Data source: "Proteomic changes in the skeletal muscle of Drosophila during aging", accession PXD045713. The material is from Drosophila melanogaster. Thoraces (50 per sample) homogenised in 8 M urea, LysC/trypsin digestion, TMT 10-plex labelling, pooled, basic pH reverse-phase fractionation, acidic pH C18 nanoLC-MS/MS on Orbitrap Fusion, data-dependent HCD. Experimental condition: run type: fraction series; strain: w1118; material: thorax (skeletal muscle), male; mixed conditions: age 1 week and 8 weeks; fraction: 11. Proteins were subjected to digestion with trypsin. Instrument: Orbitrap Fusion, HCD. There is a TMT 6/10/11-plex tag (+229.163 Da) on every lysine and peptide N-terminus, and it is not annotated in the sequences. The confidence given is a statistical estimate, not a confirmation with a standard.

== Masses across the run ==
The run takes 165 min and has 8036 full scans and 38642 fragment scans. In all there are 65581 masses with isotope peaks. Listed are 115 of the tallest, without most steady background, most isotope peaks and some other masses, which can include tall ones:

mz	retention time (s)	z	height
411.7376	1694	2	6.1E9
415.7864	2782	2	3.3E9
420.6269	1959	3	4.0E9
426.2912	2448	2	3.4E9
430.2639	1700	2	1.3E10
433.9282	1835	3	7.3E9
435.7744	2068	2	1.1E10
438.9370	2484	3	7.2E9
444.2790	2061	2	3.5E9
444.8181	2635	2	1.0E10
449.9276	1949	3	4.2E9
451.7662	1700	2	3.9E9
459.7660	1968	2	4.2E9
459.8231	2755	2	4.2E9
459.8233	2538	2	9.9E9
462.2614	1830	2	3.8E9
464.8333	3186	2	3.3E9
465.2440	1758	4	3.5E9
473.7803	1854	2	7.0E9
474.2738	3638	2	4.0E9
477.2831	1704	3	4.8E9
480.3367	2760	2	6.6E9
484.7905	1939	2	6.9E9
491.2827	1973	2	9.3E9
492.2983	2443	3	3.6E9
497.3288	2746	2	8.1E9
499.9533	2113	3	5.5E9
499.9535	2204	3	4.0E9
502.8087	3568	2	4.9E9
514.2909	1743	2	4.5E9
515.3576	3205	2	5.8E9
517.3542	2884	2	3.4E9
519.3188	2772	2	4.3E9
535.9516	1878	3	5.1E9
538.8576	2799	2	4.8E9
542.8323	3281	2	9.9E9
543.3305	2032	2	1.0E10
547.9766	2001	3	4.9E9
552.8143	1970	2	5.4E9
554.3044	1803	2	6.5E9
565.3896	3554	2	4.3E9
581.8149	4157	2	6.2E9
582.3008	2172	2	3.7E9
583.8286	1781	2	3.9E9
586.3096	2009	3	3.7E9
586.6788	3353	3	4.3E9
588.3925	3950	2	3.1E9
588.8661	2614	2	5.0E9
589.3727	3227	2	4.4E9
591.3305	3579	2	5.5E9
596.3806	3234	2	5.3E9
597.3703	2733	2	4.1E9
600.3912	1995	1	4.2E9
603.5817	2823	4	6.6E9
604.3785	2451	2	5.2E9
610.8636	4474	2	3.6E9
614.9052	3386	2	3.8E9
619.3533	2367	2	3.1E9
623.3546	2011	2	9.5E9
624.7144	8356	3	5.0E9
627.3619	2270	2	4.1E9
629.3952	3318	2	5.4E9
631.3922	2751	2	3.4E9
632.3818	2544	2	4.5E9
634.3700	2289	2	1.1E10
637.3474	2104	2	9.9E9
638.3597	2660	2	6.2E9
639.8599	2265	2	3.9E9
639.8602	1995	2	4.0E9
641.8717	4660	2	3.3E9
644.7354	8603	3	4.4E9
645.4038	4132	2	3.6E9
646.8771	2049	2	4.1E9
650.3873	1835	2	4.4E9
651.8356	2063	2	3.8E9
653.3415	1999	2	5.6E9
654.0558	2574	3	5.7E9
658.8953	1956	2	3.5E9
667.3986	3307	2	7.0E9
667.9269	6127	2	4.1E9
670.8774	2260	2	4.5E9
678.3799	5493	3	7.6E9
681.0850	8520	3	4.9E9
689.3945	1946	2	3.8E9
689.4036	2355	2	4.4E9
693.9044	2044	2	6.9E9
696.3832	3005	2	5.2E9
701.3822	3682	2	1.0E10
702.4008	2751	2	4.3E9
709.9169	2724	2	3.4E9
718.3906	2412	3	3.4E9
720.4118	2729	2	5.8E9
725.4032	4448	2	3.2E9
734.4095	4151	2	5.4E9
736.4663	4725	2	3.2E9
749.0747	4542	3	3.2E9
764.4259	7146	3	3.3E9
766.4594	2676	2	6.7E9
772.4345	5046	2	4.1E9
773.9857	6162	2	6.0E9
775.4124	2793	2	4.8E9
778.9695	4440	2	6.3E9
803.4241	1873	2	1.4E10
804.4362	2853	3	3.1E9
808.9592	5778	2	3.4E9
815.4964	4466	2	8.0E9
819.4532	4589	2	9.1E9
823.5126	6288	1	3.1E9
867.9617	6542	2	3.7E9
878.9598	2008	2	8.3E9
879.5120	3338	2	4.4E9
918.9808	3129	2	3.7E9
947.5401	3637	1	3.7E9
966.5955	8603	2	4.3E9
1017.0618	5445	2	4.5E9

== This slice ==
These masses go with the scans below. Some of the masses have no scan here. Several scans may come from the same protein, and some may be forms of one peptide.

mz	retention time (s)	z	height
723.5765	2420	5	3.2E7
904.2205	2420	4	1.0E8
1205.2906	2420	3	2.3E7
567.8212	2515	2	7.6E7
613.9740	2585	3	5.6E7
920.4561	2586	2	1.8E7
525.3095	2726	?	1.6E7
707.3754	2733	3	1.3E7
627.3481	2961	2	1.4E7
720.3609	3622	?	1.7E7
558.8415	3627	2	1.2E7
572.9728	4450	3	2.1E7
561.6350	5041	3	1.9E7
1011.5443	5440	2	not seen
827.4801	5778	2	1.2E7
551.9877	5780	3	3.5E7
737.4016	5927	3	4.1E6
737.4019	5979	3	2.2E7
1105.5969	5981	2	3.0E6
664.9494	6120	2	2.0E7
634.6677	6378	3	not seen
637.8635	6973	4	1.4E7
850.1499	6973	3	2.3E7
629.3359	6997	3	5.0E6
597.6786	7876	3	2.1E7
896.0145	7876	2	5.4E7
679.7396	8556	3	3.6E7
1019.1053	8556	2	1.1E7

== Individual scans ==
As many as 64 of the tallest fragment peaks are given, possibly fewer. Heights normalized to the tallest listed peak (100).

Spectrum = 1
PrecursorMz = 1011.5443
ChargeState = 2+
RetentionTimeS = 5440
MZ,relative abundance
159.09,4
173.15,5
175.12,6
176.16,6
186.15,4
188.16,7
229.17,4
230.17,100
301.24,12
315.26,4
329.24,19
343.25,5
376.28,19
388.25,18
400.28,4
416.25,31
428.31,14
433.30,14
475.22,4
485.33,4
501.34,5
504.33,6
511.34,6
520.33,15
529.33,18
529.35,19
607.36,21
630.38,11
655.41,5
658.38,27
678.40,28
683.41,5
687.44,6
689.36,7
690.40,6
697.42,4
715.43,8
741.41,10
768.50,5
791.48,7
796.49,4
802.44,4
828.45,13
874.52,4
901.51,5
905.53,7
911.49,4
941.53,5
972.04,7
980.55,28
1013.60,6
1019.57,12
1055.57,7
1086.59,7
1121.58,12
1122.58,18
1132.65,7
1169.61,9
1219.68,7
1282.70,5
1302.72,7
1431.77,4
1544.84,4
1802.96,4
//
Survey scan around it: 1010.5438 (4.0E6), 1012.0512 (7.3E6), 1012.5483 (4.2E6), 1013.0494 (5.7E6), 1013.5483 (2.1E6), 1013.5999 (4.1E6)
Matched peaks: 159.09 [imm W], 230.17 [cleaved tag], 301.24 [a1+], 329.24 [b1+], 376.28 [y1+], 428.31 [b2+], 504.33 [y2+], 511.34 [b3-H2O+], 529.35 [b3+], 687.44 [a4+], 690.40 [y4+], 697.42 [b4-H2O+], 715.43 [b4+], 901.51 [b5+], 980.55 [b6-H2O+], 1121.58 [y8+]
Proposed sequence: VVTWWPNGYGEQK (99%)
Source protein: beta-mannosidase (beta-Man, Q9VMY5)

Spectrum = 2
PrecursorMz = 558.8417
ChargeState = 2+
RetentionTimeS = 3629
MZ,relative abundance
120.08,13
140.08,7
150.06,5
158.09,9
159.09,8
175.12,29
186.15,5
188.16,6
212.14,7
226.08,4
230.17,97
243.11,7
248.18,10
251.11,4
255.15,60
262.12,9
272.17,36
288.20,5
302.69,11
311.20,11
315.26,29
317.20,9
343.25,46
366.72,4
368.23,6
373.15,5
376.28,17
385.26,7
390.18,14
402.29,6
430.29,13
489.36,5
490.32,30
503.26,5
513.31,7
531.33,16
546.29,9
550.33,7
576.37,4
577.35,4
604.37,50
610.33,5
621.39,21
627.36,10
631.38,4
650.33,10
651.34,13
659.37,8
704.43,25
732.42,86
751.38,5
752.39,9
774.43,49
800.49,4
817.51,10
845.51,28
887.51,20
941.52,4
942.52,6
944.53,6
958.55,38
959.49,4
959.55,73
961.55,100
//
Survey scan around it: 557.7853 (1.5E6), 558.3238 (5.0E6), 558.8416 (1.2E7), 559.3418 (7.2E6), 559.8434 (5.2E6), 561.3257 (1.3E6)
Matched peaks: 120.08 [imm F], 158.09 [y1-NH3+], 175.12 [y1+], 230.17 [cleaved tag], 243.11 [int NQ], 255.15 [y2-NH3+], 262.12 [int FN], 272.17 [y2+], 315.26 [a1+], 343.25 [b1+], 368.23 [y3-NH3+], 385.26 [y3+], 390.18 [int FNQ], 490.32 [b2+], 503.26 [int FNQL], 513.31 [y4+], 550.33 [parent-NH3++], 576.37 [a3+], 604.37 [b3+], 610.33 [y5-NH3+], 627.36 [y5+], 704.43 [a4+], 732.42 [b4+], 774.43 [y6+], 817.51 [a5+], 845.51 [b5+]
Proposed sequence: IFNQLPR (99%)
Source protein: Carbonic anhydrase (CAH5, Q9V9Y6)

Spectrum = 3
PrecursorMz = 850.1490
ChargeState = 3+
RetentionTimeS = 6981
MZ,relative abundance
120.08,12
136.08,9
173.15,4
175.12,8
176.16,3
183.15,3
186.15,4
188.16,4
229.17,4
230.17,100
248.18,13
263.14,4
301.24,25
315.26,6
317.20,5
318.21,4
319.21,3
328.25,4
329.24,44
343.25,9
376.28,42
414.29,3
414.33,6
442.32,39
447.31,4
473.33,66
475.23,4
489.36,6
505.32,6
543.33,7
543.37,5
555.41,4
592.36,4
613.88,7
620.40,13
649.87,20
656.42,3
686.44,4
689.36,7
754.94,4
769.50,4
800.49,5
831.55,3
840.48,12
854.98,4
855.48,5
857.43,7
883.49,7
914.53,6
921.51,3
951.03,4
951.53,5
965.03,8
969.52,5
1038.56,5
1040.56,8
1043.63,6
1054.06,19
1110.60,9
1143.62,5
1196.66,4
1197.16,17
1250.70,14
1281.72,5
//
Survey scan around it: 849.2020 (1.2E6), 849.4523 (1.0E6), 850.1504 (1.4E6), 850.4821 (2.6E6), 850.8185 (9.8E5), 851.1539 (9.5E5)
Matched peaks: 120.08 [imm F], 136.08 [imm Y], 230.17 [cleaved tag], 301.24 [a1+], 329.24 [b1+], 376.28 [y1+], 414.33 [a2+], 442.32 [b2+], 473.33 [y2+], 592.36 [b8++], 620.40 [y3+], 649.87 [b9++], 686.44 [b4+], 754.94 [b11++], 800.49 [b5+], 840.48 [y5+], 854.98 [b13++], 855.48 [b13++ iso1], 883.49 [b14++], 914.53 [b6+], 965.03 [b15++], 969.52 [y6+], 1038.56 [b16++], 1040.56 [y7+], 1054.06 [y16++], 1110.60 [y17++], 1250.70 [y9+], 1281.72 [b9-NH3+]
Proposed sequence: VLPFNNLRDPIAEGYFPK (99%)
Source protein: Phenoloxidase 2 (PPO2, Q9V521)

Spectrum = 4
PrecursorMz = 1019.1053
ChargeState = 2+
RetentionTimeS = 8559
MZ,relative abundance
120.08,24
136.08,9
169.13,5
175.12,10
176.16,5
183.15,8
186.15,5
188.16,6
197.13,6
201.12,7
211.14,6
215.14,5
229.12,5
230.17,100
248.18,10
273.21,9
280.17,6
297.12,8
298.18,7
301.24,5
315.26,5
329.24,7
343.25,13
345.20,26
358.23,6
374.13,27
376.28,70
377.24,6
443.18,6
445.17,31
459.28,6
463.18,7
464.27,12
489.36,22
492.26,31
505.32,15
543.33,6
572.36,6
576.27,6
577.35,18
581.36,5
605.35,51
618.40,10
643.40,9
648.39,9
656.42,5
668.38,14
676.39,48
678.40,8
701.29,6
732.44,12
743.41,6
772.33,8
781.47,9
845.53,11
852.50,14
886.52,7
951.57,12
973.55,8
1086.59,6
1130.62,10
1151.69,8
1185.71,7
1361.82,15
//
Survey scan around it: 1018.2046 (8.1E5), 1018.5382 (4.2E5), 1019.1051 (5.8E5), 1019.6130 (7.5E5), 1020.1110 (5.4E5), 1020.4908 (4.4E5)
Matched peaks: 120.08 [imm F], 136.08 [imm Y], 183.15 [int PI-CO], 201.12 [int IS], 211.14 [int PI], 230.17 [cleaved tag], 280.17 [int PIS-H2O], 298.18 [int PIS], 345.20 [b1+], 376.28 [y1+], 464.27 [a2+], 492.26 [b2+], 505.32 [y2+], 577.35 [a3+], 581.36 [int PISIVA], 605.35 [b3+], 648.39 [a4+], 668.38 [y3+], 676.39 [b4+], 781.47 [y4+], 852.50 [y5+], 886.52 [b6+], 951.57 [y6+], 973.55 [b7+], 1151.69 [y8+], 1185.71 [b9+], 1361.82 [y10+]
Proposed sequence: DFLAPISIVALYEK (99%)
Source protein: beta-mannosidase (beta-Man, Q9VMY5)

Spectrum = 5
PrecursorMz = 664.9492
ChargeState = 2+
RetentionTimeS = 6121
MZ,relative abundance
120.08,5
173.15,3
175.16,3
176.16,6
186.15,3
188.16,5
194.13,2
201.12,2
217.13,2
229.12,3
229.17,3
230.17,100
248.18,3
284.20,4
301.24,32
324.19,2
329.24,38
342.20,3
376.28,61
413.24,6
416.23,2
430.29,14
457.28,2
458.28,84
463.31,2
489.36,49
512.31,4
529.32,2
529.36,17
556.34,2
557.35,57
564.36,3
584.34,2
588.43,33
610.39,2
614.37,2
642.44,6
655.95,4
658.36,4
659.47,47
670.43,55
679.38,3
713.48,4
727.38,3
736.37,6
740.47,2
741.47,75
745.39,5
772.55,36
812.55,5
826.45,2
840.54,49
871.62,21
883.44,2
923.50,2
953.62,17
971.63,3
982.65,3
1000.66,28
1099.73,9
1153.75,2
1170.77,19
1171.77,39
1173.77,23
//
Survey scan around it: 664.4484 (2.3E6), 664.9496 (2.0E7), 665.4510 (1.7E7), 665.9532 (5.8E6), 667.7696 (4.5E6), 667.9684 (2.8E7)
Matched peaks: 201.12 [int EV-CO], 229.12 [int EV], 230.17 [cleaved tag], 284.20 [int VLA], 301.24 [a1+], 324.19 [int EVL-H2O], 329.24 [b1+], 342.20 [int EVL], 376.28 [y1+], 413.24 [int EVLA], 430.29 [a2+], 458.28 [b2+], 489.36 [y2+], 529.36 [a3+], 557.35 [b3+], 588.43 [y3+], 642.44 [y4-NH3+], 655.95 [parent-H2O++], 659.47 [y4+], 670.43 [b4+], 713.48 [a5+], 741.47 [b5+], 772.55 [y5+], 812.55 [a6+], 840.54 [b6+], 871.62 [y6+], 953.62 [b7+], 982.65 [y7-H2O+], 1000.66 [y7+]
Proposed sequence: VEVLAVLK (99%)
Source protein: Probable cytochrome P450 6a13 (Cyp6a13, Q9V4U9)

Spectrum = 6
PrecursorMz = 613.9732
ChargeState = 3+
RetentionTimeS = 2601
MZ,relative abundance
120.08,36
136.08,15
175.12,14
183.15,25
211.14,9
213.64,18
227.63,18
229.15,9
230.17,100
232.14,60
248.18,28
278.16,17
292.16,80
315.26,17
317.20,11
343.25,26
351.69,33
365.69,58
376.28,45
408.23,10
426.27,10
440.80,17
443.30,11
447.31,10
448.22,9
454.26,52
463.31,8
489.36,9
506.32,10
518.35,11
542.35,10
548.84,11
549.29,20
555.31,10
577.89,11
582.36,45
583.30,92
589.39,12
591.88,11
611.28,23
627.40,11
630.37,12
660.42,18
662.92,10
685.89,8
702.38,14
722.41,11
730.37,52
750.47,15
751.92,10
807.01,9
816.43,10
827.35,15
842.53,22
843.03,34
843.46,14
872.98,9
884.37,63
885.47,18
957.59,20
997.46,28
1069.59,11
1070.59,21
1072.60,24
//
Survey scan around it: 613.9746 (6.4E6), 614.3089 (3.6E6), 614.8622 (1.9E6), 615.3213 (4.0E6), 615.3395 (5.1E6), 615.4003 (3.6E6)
Matched peaks: 120.08 [imm F], 136.08 [imm Y], 175.12 [y1+], 227.63 [b2++], 230.17 [cleaved tag], 232.14 [y2+], 292.16 [b3++], 317.20 [b1+], 365.69 [b4++], 426.27 [a2+], 448.22 [y4+], 454.26 [b2+], 555.31 [a3+], 583.30 [b3+], 611.28 [y5+], 702.38 [a4+], 730.37 [b4+], 827.35 [y7+], 843.46 [b5+], 884.37 [y8+], 997.46 [y9+]
Proposed sequence: SHEFIIGSEYTDGR (99%)
Source protein: Nuclear protein MDM1 (Dmel\CG17816, A8JQV3)

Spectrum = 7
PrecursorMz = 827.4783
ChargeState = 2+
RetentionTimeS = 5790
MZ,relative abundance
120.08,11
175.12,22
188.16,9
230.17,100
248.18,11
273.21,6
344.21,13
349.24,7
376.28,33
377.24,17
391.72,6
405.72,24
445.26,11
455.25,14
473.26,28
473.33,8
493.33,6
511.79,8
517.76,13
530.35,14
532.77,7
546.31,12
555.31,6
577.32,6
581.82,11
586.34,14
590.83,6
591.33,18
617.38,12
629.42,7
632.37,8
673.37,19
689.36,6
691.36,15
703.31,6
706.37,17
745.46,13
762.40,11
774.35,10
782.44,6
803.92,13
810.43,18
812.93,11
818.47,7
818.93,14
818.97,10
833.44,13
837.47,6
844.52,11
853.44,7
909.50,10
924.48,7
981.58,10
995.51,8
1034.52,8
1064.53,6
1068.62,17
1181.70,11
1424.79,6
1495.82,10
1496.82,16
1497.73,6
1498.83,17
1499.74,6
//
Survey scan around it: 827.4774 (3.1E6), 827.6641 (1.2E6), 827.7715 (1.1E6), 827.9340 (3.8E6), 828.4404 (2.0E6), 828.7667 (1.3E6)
Matched peaks: 175.12 [y1+], 230.17 [cleaved tag], 344.21 [b1+], 445.26 [a2+], 455.25 [b6++], 473.26 [b2+], 511.79 [b7++], 546.31 [b8-H2O++], 555.31 [b8++], 581.82 [b9-H2O++], 586.34 [b3+], 590.83 [b9++], 632.37 [y6+], 673.37 [b4+], 745.46 [y7+], 782.44 [a5+], 810.43 [b5+], 818.47 [parent-H2O++], 818.97 [parent-NH3++], 844.52 [y8+], 909.50 [b6+], 981.58 [y9+], 1068.62 [y10+], 1181.70 [y11+]
Proposed sequence: NELSHVISALVSR (99%)
Source protein: Protein transport protein Sec31A (Sec31, A0A0B4LEZ1)

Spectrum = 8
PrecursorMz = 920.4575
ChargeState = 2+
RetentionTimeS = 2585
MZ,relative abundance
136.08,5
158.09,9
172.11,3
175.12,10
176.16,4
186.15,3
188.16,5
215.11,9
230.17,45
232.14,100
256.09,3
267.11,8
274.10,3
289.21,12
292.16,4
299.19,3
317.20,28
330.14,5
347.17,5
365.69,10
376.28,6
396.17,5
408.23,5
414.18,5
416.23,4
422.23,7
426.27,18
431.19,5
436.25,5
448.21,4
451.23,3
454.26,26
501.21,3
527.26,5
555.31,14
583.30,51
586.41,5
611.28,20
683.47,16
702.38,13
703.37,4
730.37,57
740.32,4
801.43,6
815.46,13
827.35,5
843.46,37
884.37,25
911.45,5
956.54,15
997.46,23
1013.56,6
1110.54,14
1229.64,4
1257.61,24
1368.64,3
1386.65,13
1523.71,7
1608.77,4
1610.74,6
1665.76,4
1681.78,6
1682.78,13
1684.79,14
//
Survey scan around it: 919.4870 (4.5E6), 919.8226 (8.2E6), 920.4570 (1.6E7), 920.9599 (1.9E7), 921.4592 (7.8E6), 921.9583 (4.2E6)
Same neutral mass as scan 6, in a different charge state and at about the same time. Recurring here: that scan's b5+, y1+, y2+, y4+, y5+, y7+, y8+ and y9+.
Matched peaks: 136.08 [imm Y], 158.09 [y1-NH3+], 175.12 [y1+], 215.11 [y2-NH3+], 230.17 [cleaved tag], 232.14 [y2+], 256.09 [int GSE-H2O], 267.11 [int HE], 274.10 [int GSE], 289.21 [a1+], 317.20 [b1+], 330.14 [y3-NH3+], 347.17 [y3+], 414.18 [y7++], 426.27 [a2+], 431.19 [y4-NH3+], 436.25 [b2-H2O+], 448.21 [y4+], 454.26 [b2+], 527.26 [int HEFI], 555.31 [a3+], 583.30 [b3+], 611.28 [y5+], 702.38 [a4+], 730.37 [b4+], 740.32 [y6+], 815.46 [a5+], 827.35 [y7+], 843.46 [b5+], 884.37 [y8+], 911.45 [parent-H2O++], 956.54 [b6+], 997.46 [y9+], 1013.56 [b7+], 1110.54 [y10+], 1229.64 [b9+], 1257.61 [y11+], 1368.64 [y12-H2O+], 1386.65 [y12+], 1523.71 [y13+], 1608.77 [b12+]
Proposed sequence: SHEFIIGSEYTDGR (99%)
Source protein: Nuclear protein MDM1 (Dmel\CG17816, A8JQV3)

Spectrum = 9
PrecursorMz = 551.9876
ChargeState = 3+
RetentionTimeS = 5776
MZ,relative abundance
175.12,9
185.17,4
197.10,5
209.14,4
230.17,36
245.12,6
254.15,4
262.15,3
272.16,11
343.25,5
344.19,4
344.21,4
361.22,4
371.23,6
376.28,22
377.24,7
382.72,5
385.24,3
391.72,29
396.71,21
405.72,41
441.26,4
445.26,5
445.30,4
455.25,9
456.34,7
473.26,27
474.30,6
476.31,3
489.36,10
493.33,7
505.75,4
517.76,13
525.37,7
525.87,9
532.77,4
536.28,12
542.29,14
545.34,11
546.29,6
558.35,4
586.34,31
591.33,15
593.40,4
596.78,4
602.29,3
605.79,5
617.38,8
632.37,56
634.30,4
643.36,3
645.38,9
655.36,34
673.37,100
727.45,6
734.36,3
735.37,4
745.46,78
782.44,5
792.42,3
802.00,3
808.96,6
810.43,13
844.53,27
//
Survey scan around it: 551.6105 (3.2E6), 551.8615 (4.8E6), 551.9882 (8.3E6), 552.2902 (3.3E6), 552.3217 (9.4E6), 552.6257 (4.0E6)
Same neutral mass as scan 7, in a different charge state and at about the same time. Shared peaks include scan 7's b3+, b4+, b5+, b6++, y1+, y6+, y7+ and y8+.
Matched peaks: 175.12 [y1+], 230.17 [cleaved tag], 245.12 [y2-NH3+], 254.15 [int ISA-H2O], 262.15 [y2+], 272.16 [int ISA], 344.19 [y3-NH3+], 344.21 [b1+], 361.22 [y3+], 371.23 [int VISA], 385.24 [int ISAL], 396.71 [b5-H2O++], 405.72 [b5++], 445.26 [a2+], 455.25 [b6++], 473.26 [b2+], 474.30 [y4+], 545.34 [y5+], 558.35 [a3+], 586.34 [b3+], 632.37 [y6+], 645.38 [a4+], 655.36 [b4-H2O+], 673.37 [b4+], 727.45 [y7-H2O+], 745.46 [y7+], 782.44 [a5+], 792.42 [b5-H2O+], 810.43 [b5+], 844.53 [y8+]
Proposed sequence: NELSHVISALVSR (99%)
Source protein: Protein transport protein Sec31A (Sec31, A0A0B4LEZ1)

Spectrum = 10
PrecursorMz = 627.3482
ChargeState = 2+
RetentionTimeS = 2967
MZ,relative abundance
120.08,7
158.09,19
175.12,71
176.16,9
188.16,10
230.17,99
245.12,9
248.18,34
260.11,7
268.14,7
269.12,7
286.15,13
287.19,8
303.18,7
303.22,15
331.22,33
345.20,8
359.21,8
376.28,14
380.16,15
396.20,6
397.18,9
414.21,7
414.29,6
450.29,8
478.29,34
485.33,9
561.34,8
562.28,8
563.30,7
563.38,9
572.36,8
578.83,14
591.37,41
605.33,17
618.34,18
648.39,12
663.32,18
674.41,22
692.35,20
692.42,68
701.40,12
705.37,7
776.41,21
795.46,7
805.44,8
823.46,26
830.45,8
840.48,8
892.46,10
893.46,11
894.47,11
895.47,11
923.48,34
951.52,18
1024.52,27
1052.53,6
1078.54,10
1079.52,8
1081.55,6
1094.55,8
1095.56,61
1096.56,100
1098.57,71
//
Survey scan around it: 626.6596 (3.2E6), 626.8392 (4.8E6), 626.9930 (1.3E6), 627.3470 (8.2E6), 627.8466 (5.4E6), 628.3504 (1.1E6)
Matched peaks: 120.08 [imm F], 158.09 [y1-NH3+], 175.12 [y1+], 230.17 [cleaved tag], 260.11 [int MQ], 286.15 [y2-NH3+], 303.18 [y2+], 303.22 [a1+], 331.22 [b1+], 414.21 [y3-NH3+], 450.29 [a2+], 478.29 [b2+], 562.28 [y4+], 563.38 [a3+], 591.37 [b3+], 618.34 [parent-H2O++], 663.32 [y5+], 674.41 [b4-H2O+], 692.42 [b4+], 776.41 [y6+], 795.46 [a5+], 823.46 [b5+], 923.48 [y7+], 951.52 [b6+]
Proposed sequence: TFLTMQQR (99%)
Source protein: Probable nucleoporin Nup54 (Nup54, Q9V6B9)

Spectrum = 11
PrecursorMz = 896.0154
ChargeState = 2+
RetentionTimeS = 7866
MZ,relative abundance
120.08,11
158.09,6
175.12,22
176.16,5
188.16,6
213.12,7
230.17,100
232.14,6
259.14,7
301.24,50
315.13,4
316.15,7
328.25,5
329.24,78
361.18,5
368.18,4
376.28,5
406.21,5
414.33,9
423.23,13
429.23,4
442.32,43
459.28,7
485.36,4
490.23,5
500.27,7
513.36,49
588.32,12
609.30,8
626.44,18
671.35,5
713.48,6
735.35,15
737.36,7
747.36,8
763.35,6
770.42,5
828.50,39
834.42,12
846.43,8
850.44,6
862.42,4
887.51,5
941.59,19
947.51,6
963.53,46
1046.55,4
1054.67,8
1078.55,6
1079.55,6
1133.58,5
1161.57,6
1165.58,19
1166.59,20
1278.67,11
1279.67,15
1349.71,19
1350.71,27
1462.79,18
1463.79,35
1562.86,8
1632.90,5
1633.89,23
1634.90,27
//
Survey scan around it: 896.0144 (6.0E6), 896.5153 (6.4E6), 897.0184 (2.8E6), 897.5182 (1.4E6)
Matched peaks: 120.08 [imm F], 158.09 [y1-NH3+], 175.12 [y1+], 230.17 [cleaved tag], 259.14 [y2-NH3+], 301.24 [a1+], 315.13 [int QGE], 316.15 [int ISD], 329.24 [b1+], 406.21 [y3-NH3+], 414.33 [a2+], 423.23 [y3+], 429.23 [int ISDL], 442.32 [b2+], 485.36 [a3+], 513.36 [b3+], 609.30 [y5+], 626.44 [b4+], 713.48 [b5+], 737.36 [y6+], 828.50 [b6+], 850.44 [y7+], 887.51 [parent-NH3++], 941.59 [b7+], 963.53 [y8+], 1054.67 [b8+], 1078.55 [y9+], 1079.55 [y9+ iso1], 1165.58 [y10+], 1166.59 [y10+ iso1], 1278.67 [y11+], 1279.67 [y11+ iso1], 1349.71 [y12+], 1350.71 [y12+ iso1], 1462.79 [y13+]
Proposed sequence: VIAISDLLQGEFTR (99%)
Source protein: beta-mannosidase (beta-Man, Q9VMY5)

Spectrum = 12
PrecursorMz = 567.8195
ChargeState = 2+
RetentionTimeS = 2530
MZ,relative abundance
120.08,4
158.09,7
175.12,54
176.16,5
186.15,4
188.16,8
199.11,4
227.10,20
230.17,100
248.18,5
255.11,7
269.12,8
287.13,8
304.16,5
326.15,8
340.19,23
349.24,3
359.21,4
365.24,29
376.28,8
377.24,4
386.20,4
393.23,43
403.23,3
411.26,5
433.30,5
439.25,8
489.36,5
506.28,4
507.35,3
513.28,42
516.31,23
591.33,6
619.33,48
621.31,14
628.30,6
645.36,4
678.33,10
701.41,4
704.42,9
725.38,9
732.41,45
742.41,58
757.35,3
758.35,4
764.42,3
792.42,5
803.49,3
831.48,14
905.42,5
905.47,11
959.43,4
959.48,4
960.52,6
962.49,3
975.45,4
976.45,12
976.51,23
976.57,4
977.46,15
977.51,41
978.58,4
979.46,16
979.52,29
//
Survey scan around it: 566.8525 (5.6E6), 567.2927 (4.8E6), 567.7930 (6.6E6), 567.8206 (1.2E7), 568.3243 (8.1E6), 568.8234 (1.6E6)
Matched peaks: 158.09 [y1-NH3+], 175.12 [y1+], 199.11 [int PE-CO], 227.10 [int PE], 230.17 [cleaved tag], 287.13 [y2-NH3+], 304.16 [y2+], 340.19 [int PEL], 365.24 [a1+], 386.20 [y3-NH3+], 393.23 [b1+], 403.23 [y3+], 439.25 [int PELV], 516.31 [y4+], 591.33 [a3+], 619.33 [b3+], 645.36 [y5+], 704.42 [a4+], 725.38 [y6-NH3+], 732.41 [b4+], 742.41 [y6+], 803.49 [a5+], 831.48 [b5+], 960.52 [b6+]
Proposed sequence: YPELVER (99%)
Source protein: sn-1-specific diacylglycerol lipase ABHD11 (CG2059-RA, C1C597)

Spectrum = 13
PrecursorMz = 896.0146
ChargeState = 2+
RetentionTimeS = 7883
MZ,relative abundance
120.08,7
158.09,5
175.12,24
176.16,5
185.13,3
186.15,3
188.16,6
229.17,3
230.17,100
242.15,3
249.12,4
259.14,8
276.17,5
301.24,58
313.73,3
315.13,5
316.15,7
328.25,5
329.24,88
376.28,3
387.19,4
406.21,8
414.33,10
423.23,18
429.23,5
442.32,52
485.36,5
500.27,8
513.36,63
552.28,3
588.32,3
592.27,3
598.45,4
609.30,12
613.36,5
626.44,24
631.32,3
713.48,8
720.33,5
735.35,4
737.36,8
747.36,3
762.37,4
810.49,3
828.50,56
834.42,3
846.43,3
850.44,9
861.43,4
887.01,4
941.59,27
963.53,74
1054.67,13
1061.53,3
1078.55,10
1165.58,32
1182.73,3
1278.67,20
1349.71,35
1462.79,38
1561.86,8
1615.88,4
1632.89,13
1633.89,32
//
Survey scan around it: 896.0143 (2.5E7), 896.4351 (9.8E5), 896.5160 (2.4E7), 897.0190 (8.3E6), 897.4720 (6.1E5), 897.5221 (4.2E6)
Same precursor as scan 11 and at about the same time. Shared peaks include scan 11's y6+, y7+, y8+, y9+, y10+, y11+, y12+ and y13+.
Matched peaks: 120.08 [imm F], 158.09 [y1-NH3+], 175.12 [y1+], 185.13 [int IA], 230.17 [cleaved tag], 242.15 [int LQ], 249.12 [int FT], 259.14 [y2-NH3+], 276.17 [y2+], 301.24 [a1+], 315.13 [int QGE], 316.15 [int ISD], 329.24 [b1+], 387.19 [int AISD], 406.21 [y3-NH3+], 414.33 [a2+], 423.23 [y3+], 429.23 [int ISDL], 442.32 [b2+], 485.36 [a3+], 513.36 [b3+], 552.28 [y4+], 592.27 [y5-NH3+], 598.45 [a4+], 609.30 [y5+], 626.44 [b4+], 631.32 [y11-NH3++], 713.48 [b5+], 720.33 [y6-NH3+], 737.36 [y6+], 810.49 [b6-H2O+], 828.50 [b6+], 850.44 [y7+], 887.01 [parent-H2O++], 941.59 [b7+], 963.53 [y8+], 1054.67 [b8+], 1061.53 [y9-NH3+], 1078.55 [y9+], 1165.58 [y10+], 1182.73 [b9+], 1278.67 [y11+], 1349.71 [y12+], 1462.79 [y13+]
Proposed sequence: VIAISDLLQGEFTR (99%)
Source protein: beta-mannosidase (beta-Man, Q9VMY5)

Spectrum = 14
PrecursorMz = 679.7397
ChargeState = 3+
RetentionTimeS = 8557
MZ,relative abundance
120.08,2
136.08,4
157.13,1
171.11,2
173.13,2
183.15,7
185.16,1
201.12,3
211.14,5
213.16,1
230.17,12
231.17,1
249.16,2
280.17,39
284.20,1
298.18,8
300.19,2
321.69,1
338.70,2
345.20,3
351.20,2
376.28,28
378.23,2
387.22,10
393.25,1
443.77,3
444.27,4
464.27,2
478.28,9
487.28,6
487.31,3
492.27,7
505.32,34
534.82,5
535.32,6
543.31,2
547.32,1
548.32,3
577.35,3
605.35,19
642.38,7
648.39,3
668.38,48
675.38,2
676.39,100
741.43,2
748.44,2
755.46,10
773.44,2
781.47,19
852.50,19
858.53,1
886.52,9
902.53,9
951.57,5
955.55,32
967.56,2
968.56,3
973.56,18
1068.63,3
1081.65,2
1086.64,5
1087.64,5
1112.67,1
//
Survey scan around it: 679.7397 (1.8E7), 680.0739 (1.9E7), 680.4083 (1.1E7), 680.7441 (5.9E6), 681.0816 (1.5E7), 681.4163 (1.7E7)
The same neutral mass as scan 4, at another charge and at about the same time. Recurring here: that scan's b6+, b7+, y1+, y2+, y3+, y4+, y5+ and y6+.
Matched peaks: 120.08 [imm F], 136.08 [imm Y], 171.11 [int VA], 173.13 [int IS-CO], 183.15 [int PI-CO], 185.16 [int IV-CO], 201.12 [int IS], 211.14 [int PI], 213.16 [int IV], 230.17 [cleaved tag], 280.17 [int PIS-H2O], 284.20 [int IVA], 298.18 [int PIS], 300.19 [int SIV], 345.20 [b1+], 376.28 [y1+], 464.27 [a2+], 487.31 [y2-H2O+], 492.27 [b2+], 505.32 [y2+], 577.35 [a3+], 605.35 [b3+], 648.39 [a4+], 668.38 [y3+], 676.39 [b4+], 773.44 [b5+], 781.47 [y4+], 852.50 [y5+], 858.53 [a6+], 886.52 [b6+], 951.57 [y6+], 955.55 [b7-H2O+], 973.56 [b7+], 1068.63 [b8-H2O+], 1086.64 [b8+], 1087.64 [b8+ iso1]
Proposed sequence: DFLAPISIVALYEK (99%)
Source protein: beta-mannosidase (beta-Man, Q9VMY5)

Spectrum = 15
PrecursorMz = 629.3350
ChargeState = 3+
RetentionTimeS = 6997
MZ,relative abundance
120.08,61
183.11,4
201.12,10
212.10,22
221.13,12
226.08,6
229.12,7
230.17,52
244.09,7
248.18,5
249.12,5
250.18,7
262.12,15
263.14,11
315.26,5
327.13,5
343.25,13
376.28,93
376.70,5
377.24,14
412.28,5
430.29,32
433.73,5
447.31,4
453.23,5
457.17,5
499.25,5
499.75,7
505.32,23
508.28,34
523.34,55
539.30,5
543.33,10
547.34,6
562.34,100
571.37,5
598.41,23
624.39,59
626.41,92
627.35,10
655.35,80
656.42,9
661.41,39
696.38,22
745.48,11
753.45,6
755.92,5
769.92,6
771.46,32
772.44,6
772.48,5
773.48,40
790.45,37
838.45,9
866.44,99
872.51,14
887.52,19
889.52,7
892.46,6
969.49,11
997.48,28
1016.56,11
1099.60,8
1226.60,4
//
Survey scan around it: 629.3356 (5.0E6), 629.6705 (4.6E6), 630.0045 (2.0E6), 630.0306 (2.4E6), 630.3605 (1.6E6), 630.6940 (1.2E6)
Matched peaks: 120.08 [imm F], 201.12 [int VE-CO], 212.10 [int PN], 229.12 [int VE], 230.17 [cleaved tag], 376.28 [y1+], 377.24 [b1+], 505.32 [y2+], 508.28 [b2+], 562.34 [y3+], 627.35 [a3+], 655.35 [b3+], 661.41 [y4+], 772.44 [y5-H2O+], 790.45 [y5+], 838.45 [a5+], 866.44 [b5+], 889.52 [y6+], 969.49 [a6+], 997.48 [b6+]
Proposed sequence: FMFPNMVEVGEK (99%)
Source protein: Probable cytochrome P450 6a13 (Cyp6a13, Q9V4U9)

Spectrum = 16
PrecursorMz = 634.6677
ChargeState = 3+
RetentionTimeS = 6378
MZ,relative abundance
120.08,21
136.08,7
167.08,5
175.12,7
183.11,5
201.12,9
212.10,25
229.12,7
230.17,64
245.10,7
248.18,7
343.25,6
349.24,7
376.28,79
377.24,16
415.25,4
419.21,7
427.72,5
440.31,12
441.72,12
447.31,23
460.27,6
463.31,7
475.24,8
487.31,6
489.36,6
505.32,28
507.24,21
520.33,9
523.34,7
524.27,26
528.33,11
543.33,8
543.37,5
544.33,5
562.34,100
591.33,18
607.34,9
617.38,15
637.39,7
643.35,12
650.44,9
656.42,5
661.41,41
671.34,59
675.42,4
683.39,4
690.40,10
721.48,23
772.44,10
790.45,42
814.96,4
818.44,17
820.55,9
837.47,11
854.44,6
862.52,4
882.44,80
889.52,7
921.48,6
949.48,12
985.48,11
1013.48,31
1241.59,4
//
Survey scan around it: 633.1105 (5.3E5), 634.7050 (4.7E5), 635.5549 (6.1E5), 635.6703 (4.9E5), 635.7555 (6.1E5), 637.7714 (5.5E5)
Compared with scan 15, this peptide measures about 16.00 Da heavier. The peaks in common include scan 15's b1+, y1+, y2+, y3+, y4+, y5+ and y6+. Shifted by that mass: that scan's b2+ to 524.27, b3+ to 671.34, b5+ to 882.44, b6+ to 1013.48.
Matched peaks: 120.08 [imm F], 201.12 [int VE-CO], 212.10 [int PN], 229.12 [int VE], 230.17 [cleaved tag], 349.24 [a1+], 376.28 [y1+], 377.24 [b1+], 460.27 [b2-CH4SO+], 487.31 [y2-H2O+], 505.32 [y2+], 524.27 [b2+], 544.33 [y3-H2O+], 562.34 [y3+], 607.34 [b3-CH4SO+], 643.35 [a3+], 661.41 [y4+], 671.34 [b3+], 772.44 [y5-H2O+], 790.45 [y5+], 818.44 [b5-CH4SO+], 854.44 [a5+], 882.44 [b5+], 889.52 [y6+], 949.48 [b6-CH4SO+], 985.48 [a6+], 1013.48 [b6+], 1241.59 [b8+]
Proposed sequence: FM[+15.9949]FPNMVEVGEK (99%)
Source protein: Probable cytochrome P450 6a13 (Cyp6a13, Q9V4U9)

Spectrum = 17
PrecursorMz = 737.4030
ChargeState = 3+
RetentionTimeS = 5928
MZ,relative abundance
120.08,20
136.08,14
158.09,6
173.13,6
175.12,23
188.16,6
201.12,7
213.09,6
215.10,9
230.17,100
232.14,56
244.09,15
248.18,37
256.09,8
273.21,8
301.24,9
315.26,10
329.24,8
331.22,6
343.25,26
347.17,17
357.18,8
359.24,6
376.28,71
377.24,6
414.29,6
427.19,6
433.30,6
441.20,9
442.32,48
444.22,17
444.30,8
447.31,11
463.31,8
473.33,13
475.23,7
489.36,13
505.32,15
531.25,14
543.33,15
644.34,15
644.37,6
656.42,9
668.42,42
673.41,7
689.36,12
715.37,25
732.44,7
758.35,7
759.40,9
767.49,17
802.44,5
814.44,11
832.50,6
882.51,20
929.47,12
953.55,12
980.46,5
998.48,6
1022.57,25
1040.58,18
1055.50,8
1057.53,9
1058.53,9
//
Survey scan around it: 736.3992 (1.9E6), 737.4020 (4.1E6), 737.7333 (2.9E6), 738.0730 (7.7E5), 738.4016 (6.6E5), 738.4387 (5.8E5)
Matched peaks: 158.09 [y1-NH3+], 173.13 [int SI-CO], 175.12 [y1+], 201.12 [int SI], 213.09 [int PD], 215.10 [int VD], 230.17 [cleaved tag], 232.14 [y2+], 244.09 [int QD], 315.26 [a1+], 343.25 [b1+], 347.17 [y3+], 357.18 [int IQD], 427.19 [y4-NH3+], 441.20 [int PEVD], 442.32 [b2+], 444.22 [y4+], 531.25 [y5+], 644.34 [y6+], 668.42 [b4+], 715.37 [y7+], 767.49 [b5+], 814.44 [y8+], 882.51 [b6+], 929.47 [y9+], 953.55 [b7+], 1022.57 [b8-H2O+], 1040.58 [b8+], 1057.53 [y10+], 1058.53 [y10+ iso1]
Proposed sequence: IVPEVDASIQDVAISPDGR (99%)
Source protein: Protein LST8 homolog (Lst8, Q9W328)

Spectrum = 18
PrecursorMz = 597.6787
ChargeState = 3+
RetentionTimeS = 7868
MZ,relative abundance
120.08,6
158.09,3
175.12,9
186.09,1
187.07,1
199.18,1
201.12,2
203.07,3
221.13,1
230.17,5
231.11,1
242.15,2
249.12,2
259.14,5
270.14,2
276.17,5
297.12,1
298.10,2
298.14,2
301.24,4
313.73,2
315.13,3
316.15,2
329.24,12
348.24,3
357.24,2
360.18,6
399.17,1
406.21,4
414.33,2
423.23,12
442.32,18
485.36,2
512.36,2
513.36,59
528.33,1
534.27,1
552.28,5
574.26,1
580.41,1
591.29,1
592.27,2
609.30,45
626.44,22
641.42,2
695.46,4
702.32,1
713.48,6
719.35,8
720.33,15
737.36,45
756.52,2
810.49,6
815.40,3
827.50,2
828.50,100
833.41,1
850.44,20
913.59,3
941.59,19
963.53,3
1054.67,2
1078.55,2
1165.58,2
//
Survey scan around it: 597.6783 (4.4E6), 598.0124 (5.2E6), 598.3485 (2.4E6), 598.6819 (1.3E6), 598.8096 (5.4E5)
Same neutral mass as scan 13, in a different charge state and at about the same time. Recurring here: that scan's y3+, y4+, y5+, y6+, y7+, y8+, y9+ and y10+.
Matched peaks: 120.08 [imm F], 158.09 [y1-NH3+], 175.12 [y1+], 186.09 [int QG], 187.07 [int GE], 201.12 [int IS], 203.07 [int SD], 221.13 [int FT-CO], 230.17 [cleaved tag], 231.11 [int FT-H2O], 242.15 [int LQ], 249.12 [int FT], 259.14 [y2-NH3+], 276.17 [y2+], 297.12 [int QGE-H2O], 298.14 [int ISD-H2O], 301.24 [a1+], 315.13 [int QGE], 316.15 [int ISD], 329.24 [b1+], 360.18 [y6-H2O++], 406.21 [y3-NH3+], 414.33 [a2+], 423.23 [y3+], 442.32 [b2+], 485.36 [a3+], 513.36 [b3+], 534.27 [y4-H2O+], 552.28 [y4+], 591.29 [y5-H2O+], 592.27 [y5-NH3+], 609.30 [y5+], 626.44 [b4+], 695.46 [b5-H2O+], 713.48 [b5+], 719.35 [y6-H2O+], 720.33 [y6-NH3+], 737.36 [y6+], 810.49 [b6-H2O+], 828.50 [b6+], 833.41 [y7-NH3+], 850.44 [y7+], 913.59 [a7+], 941.59 [b7+], 963.53 [y8+], 1054.67 [b8+], 1078.55 [y9+], 1165.58 [y10+]
Proposed sequence: VIAISDLLQGEFTR (99%)
Source protein: beta-mannosidase (beta-Man, Q9VMY5)

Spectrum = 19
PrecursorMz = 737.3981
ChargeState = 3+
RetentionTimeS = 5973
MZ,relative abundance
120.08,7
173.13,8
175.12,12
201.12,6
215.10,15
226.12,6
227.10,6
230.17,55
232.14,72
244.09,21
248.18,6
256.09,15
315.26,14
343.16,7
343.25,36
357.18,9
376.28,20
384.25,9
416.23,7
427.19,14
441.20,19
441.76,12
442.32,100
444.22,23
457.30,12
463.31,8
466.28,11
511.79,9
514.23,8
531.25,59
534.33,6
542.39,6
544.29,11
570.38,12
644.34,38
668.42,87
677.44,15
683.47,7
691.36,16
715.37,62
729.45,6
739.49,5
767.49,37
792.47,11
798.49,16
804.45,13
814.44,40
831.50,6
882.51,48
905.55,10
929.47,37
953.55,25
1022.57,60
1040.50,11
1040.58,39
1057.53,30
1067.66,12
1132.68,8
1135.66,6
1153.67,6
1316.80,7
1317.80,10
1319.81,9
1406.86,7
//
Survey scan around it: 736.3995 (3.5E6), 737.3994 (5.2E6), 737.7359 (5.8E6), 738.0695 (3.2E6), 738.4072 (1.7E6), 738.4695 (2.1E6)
The same precursor as scan 17. Recurring here: scan 17's y2+, y4+, y5+, y6+, y7+, y8+, y9+ and y10+.
Matched peaks: 173.13 [int SI-CO], 175.12 [y1+], 201.12 [int SI], 215.10 [int VD], 227.10 [int PE], 230.17 [cleaved tag], 232.14 [y2+], 244.09 [int QD], 315.26 [a1+], 343.16 [int QDV], 343.25 [b1+], 357.18 [int IQD], 427.19 [y4-NH3+], 441.20 [int PEVD], 442.32 [b2+], 444.22 [y4+], 514.23 [y5-NH3+], 531.25 [y5+], 644.34 [y6+], 668.42 [b4+], 715.37 [y7+], 739.49 [a5+], 767.49 [b5+], 814.44 [y8+], 882.51 [b6+], 929.47 [y9+], 953.55 [b7+], 1022.57 [b8-H2O+], 1040.50 [y10-NH3+], 1040.58 [b8+], 1057.53 [y10+], 1135.66 [b9-H2O+], 1153.67 [b9+]
Proposed sequence: IVPEVDASIQDVAISPDGR (99%)
Source protein: Protein LST8 homolog (Lst8, Q9W328)
Apparently also in the isolation window: LNIIDTLSK (2+), giving 376.28 [y1+], 457.30 [b2+], 463.31 [y2+], 570.38 [b3+], 677.44 [y4+], 683.47 [b4+], 792.47 [y5+], 798.49 [b5+], 905.55 [y6+], 1132.68 [y8+]

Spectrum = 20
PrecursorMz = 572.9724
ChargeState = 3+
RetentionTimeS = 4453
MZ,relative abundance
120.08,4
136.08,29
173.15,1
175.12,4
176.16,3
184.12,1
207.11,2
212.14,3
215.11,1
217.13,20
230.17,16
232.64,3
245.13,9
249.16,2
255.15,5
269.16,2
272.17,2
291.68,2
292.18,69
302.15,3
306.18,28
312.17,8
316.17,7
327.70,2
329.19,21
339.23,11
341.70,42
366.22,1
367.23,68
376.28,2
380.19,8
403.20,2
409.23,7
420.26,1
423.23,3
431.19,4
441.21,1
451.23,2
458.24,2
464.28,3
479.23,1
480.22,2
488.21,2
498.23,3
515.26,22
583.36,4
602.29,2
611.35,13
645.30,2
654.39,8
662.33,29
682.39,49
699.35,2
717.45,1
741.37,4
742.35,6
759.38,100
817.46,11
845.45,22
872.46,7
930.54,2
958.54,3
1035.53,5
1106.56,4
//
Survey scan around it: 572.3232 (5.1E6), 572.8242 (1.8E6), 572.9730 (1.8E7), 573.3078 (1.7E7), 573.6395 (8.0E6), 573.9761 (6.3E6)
Matched peaks: 120.08 [imm F], 136.08 [imm Y], 175.12 [y1+], 184.12 [b1++], 217.13 [int PF-CO], 230.17 [cleaved tag], 232.64 [b2++], 245.13 [int PF], 255.15 [y2-NH3+], 272.17 [y2+], 302.15 [int PFG], 306.18 [b3++], 312.17 [y3-NH3+], 316.17 [int PFA], 329.19 [y3+], 339.23 [a1+], 341.70 [b4++], 367.23 [b1+], 380.19 [y7++], 423.23 [b5++], 431.19 [int PFGE], 441.21 [y4-NH3+], 458.24 [y4+], 464.28 [b2+], 479.23 [int PFAY], 488.21 [int PFGEG], 498.23 [y5-NH3+], 515.26 [y5+], 583.36 [a3+], 611.35 [b3+], 645.30 [y6-NH3+], 654.39 [a4+], 662.33 [y6+], 682.39 [b4+], 741.37 [y7-H2O+], 742.35 [y7-NH3+], 759.38 [y7+], 817.46 [a5+], 845.45 [b5+], 872.46 [y8+], 930.54 [a6+], 958.54 [b6+], 1035.53 [y9+], 1106.56 [y10+]
Proposed sequence: HPFAYLPFGEGPR (99%)
Source protein: Probable cytochrome P450 6a13 (Cyp6a13, Q9V4U9)

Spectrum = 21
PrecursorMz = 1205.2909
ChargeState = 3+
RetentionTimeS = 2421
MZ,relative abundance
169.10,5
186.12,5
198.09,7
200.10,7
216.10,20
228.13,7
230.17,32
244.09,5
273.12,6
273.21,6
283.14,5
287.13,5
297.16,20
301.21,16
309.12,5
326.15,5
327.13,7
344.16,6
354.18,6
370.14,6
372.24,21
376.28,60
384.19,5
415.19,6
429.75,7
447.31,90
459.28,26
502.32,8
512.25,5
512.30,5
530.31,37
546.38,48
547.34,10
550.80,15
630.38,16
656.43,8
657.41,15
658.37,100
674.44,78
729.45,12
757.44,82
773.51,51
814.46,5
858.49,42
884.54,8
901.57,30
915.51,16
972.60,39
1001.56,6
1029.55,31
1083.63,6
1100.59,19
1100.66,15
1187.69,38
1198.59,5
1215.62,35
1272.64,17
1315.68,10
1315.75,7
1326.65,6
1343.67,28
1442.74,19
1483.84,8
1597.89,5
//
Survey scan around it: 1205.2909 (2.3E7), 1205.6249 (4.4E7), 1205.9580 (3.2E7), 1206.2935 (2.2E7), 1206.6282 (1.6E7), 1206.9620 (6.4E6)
Matched peaks: 169.10 [int PA], 198.09 [int SQ-H2O], 200.10 [int AQ], 216.10 [int SQ], 228.13 [int QV], 230.17 [cleaved tag], 244.09 [int ADG], 273.12 [int TGN], 273.21 [a1+], 283.14 [int GGPA], 287.13 [int SAQ], 297.16 [int PAQ], 301.21 [b1+], 326.15 [int QSQ-H2O], 344.16 [int QSQ], 354.18 [int GPAQ], 372.24 [b2+], 376.28 [y1+], 384.19 [int PAQS], 415.19 [int AQSQ], 447.31 [y2+], 459.28 [b3+], 502.32 [a4+], 512.25 [int PAQSQ], 512.30 [b4-H2O+], 530.31 [b4+], 546.38 [y3+], 630.38 [a5+], 656.43 [y4-H2O+], 657.41 [y4-NH3+], 658.37 [b5+], 674.44 [y4+], 729.45 [a6+], 757.44 [b6+], 773.51 [y5+], 858.49 [b7+], 884.54 [y6-NH3+], 901.57 [y6+], 915.51 [b8+], 972.60 [y7+], 1001.56 [a9+], 1029.55 [b9+], 1083.63 [y8-NH3+], 1100.59 [b10+], 1100.66 [y8+], 1187.69 [y9+], 1198.59 [b11-NH3+], 1215.62 [b11+], 1272.64 [b12+], 1315.68 [a13+], 1315.75 [y10+], 1326.65 [b13-NH3+], 1343.67 [b13+], 1442.74 [b14+], 1483.84 [y12+], 1597.89 [y14+]
Proposed sequence: AASAQVTGNADGAVSQSQGSGGPAQSQAQVQVAK (99%)
Source protein: Pericardine (prc, Q9U617)

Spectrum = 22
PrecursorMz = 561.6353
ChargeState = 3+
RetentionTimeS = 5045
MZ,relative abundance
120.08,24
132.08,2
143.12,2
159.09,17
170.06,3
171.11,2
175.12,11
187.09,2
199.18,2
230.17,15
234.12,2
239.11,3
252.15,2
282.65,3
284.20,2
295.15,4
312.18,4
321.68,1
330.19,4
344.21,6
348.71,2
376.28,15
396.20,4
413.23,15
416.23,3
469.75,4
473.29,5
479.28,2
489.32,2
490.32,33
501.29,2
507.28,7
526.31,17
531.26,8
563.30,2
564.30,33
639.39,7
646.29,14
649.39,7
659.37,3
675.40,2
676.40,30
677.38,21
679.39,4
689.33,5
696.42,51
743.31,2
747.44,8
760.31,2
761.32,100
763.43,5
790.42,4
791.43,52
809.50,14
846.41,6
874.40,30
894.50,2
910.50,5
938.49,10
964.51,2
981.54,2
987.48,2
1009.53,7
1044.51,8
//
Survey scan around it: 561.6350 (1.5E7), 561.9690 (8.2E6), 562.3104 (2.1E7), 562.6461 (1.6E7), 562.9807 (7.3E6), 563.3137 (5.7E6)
Matched peaks: 143.12 [int LG-CO], 171.11 [int LG], 175.12 [y1+], 230.17 [cleaved tag], 239.11 [int TH], 284.20 [int LLG], 295.15 [y2-NH3+], 312.18 [y2+], 348.71 [y6++], 396.20 [y3-NH3+], 413.23 [y3+], 416.23 [b2+], 526.31 [y4+], 531.26 [b3+], 639.39 [y5+], 646.29 [b4+], 679.39 [y6-NH3+], 696.42 [y6+], 743.31 [b5-H2O+], 761.32 [b5+], 809.50 [y7+], 846.41 [a6+], 874.40 [b6+], 987.48 [b7+], 1044.51 [b8+]
Proposed sequence: GEDDDLLGLITHR (99%)
Source protein: beta-mannosidase (beta-Man, Q9VMY5)
Apparently also in the isolation window: NYGINFAWNK (3+), giving 376.28 [y1+], 490.32 [y2+], 507.28 [b2+], 564.30 [b3+], 676.40 [y3+], 677.38 [b4+], 747.44 [y4+], 791.43 [b5+], 894.50 [y5+], 938.49 [b6+], 1009.53 [b7+]

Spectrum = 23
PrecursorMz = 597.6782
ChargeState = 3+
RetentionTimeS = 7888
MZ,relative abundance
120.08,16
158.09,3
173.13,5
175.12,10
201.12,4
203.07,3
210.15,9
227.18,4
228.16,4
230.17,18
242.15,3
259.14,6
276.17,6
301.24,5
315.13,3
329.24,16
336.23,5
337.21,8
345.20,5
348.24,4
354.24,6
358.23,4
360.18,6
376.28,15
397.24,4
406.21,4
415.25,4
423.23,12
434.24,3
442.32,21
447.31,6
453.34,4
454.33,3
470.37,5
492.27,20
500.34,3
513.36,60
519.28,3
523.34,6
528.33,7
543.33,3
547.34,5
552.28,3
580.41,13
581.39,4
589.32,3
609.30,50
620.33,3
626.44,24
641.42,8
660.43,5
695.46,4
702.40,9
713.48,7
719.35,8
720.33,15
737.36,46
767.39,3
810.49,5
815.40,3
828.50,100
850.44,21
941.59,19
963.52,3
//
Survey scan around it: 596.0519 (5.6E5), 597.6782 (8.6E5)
Same precursor as scan 18 and at about the same time. The peaks in common include scan 18's y1+, y2+, y3+, y4+, y5+, y6+, y7+ and y8+.
Matched peaks: 120.08 [imm F], 158.09 [y1-NH3+], 173.13 [int IS-CO], 175.12 [y1+], 201.12 [int IS], 203.07 [int SD], 227.18 [int LL], 230.17 [cleaved tag], 242.15 [int LQ], 259.14 [y2-NH3+], 276.17 [y2+], 301.24 [a1+], 315.13 [int QGE], 329.24 [b1+], 360.18 [y6-H2O++], 406.21 [y3-NH3+], 423.23 [y3+], 442.32 [b2+], 513.36 [b3+], 552.28 [y4+], 609.30 [y5+], 626.44 [b4+], 695.46 [b5-H2O+], 713.48 [b5+], 719.35 [y6-H2O+], 720.33 [y6-NH3+], 737.36 [y6+], 810.49 [b6-H2O+], 828.50 [b6+], 850.44 [y7+], 941.59 [b7+], 963.52 [y8+]
Proposed sequence: VIAISDLLQGEFTR (99%)
Source protein: beta-mannosidase (beta-Man, Q9VMY5)

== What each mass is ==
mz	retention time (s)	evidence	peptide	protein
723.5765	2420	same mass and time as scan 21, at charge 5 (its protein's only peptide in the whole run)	AASAQVTGNADGAVSQSQGSGGPAQSQAQVQVAK	prc (rests on one peptide)
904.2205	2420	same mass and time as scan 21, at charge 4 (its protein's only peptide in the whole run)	AASAQVTGNADGAVSQSQGSGGPAQSQAQVQVAK	prc (rests on one peptide)
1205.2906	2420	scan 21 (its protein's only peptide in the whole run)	AASAQVTGNADGAVSQSQGSGGPAQSQAQVQVAK	prc (rests on one peptide)
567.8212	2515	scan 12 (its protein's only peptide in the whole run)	YPELVER	sn-1-specific diacylglycerol lipase ABHD11 (C1C597) (rests on one peptide)
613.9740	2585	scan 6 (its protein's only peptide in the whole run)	SHEFIIGSEYTDGR	Nuclear protein MDM1 (A8JQV3) (rests on one peptide)
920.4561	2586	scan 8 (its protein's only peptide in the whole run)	SHEFIIGSEYTDGR	Nuclear protein MDM1 (A8JQV3) (rests on one peptide)
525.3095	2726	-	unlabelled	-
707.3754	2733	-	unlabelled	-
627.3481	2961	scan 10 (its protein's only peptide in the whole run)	TFLTMQQR	Nup54 (rests on one peptide)
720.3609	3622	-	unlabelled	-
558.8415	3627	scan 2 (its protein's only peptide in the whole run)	IFNQLPR	CAH5 (rests on one peptide)
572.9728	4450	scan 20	HPFAYLPFGEGPR	Cyp6a13
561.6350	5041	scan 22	GEDDDLLGLITHR	beta-Man
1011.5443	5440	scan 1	VVTWWPNGYGEQK	beta-Man
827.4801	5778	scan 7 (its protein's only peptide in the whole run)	NELSHVISALVSR	Sec31 (rests on one peptide)
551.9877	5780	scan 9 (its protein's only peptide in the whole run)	NELSHVISALVSR	Sec31 (rests on one peptide)
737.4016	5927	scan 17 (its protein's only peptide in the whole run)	IVPEVDASIQDVAISPDGR	Lst8 (rests on one peptide)
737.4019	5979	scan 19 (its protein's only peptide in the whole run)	IVPEVDASIQDVAISPDGR	Lst8 (rests on one peptide)
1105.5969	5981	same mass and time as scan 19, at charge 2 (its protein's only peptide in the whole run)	IVPEVDASIQDVAISPDGR	Lst8 (rests on one peptide)
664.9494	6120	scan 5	VEVLAVLK	Cyp6a13
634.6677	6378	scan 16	FM[+15.9949]FPNMVEVGEK	Cyp6a13
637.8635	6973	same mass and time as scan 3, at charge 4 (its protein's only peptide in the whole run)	VLPFNNLRDPIAEGYFPK	PPO2 (rests on one peptide)
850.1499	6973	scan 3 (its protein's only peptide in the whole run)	VLPFNNLRDPIAEGYFPK	PPO2 (rests on one peptide)
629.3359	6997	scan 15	FMFPNMVEVGEK	Cyp6a13
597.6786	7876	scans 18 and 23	VIAISDLLQGEFTR	beta-Man
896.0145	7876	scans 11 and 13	VIAISDLLQGEFTR	beta-Man
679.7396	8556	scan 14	DFLAPISIVALYEK	beta-Man
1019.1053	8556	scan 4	DFLAPISIVALYEK	beta-Man

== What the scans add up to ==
- Scans 1, 4, 11, 13, 14, 18, 22 and 23: 4 peptides of beta-mannosidase (beta-Man, Q9VMY5). These scans cover residues 301-313, 595-607, 703-716 and 771-784 of its 908 residues.
- Scans 5, 15, 16 and 20: 3 peptides of Probable cytochrome P450 6a13 (Cyp6a13, Q9V4U9). These scans cover residues 143-154, 323-330 and 421-433 of its 493 residues.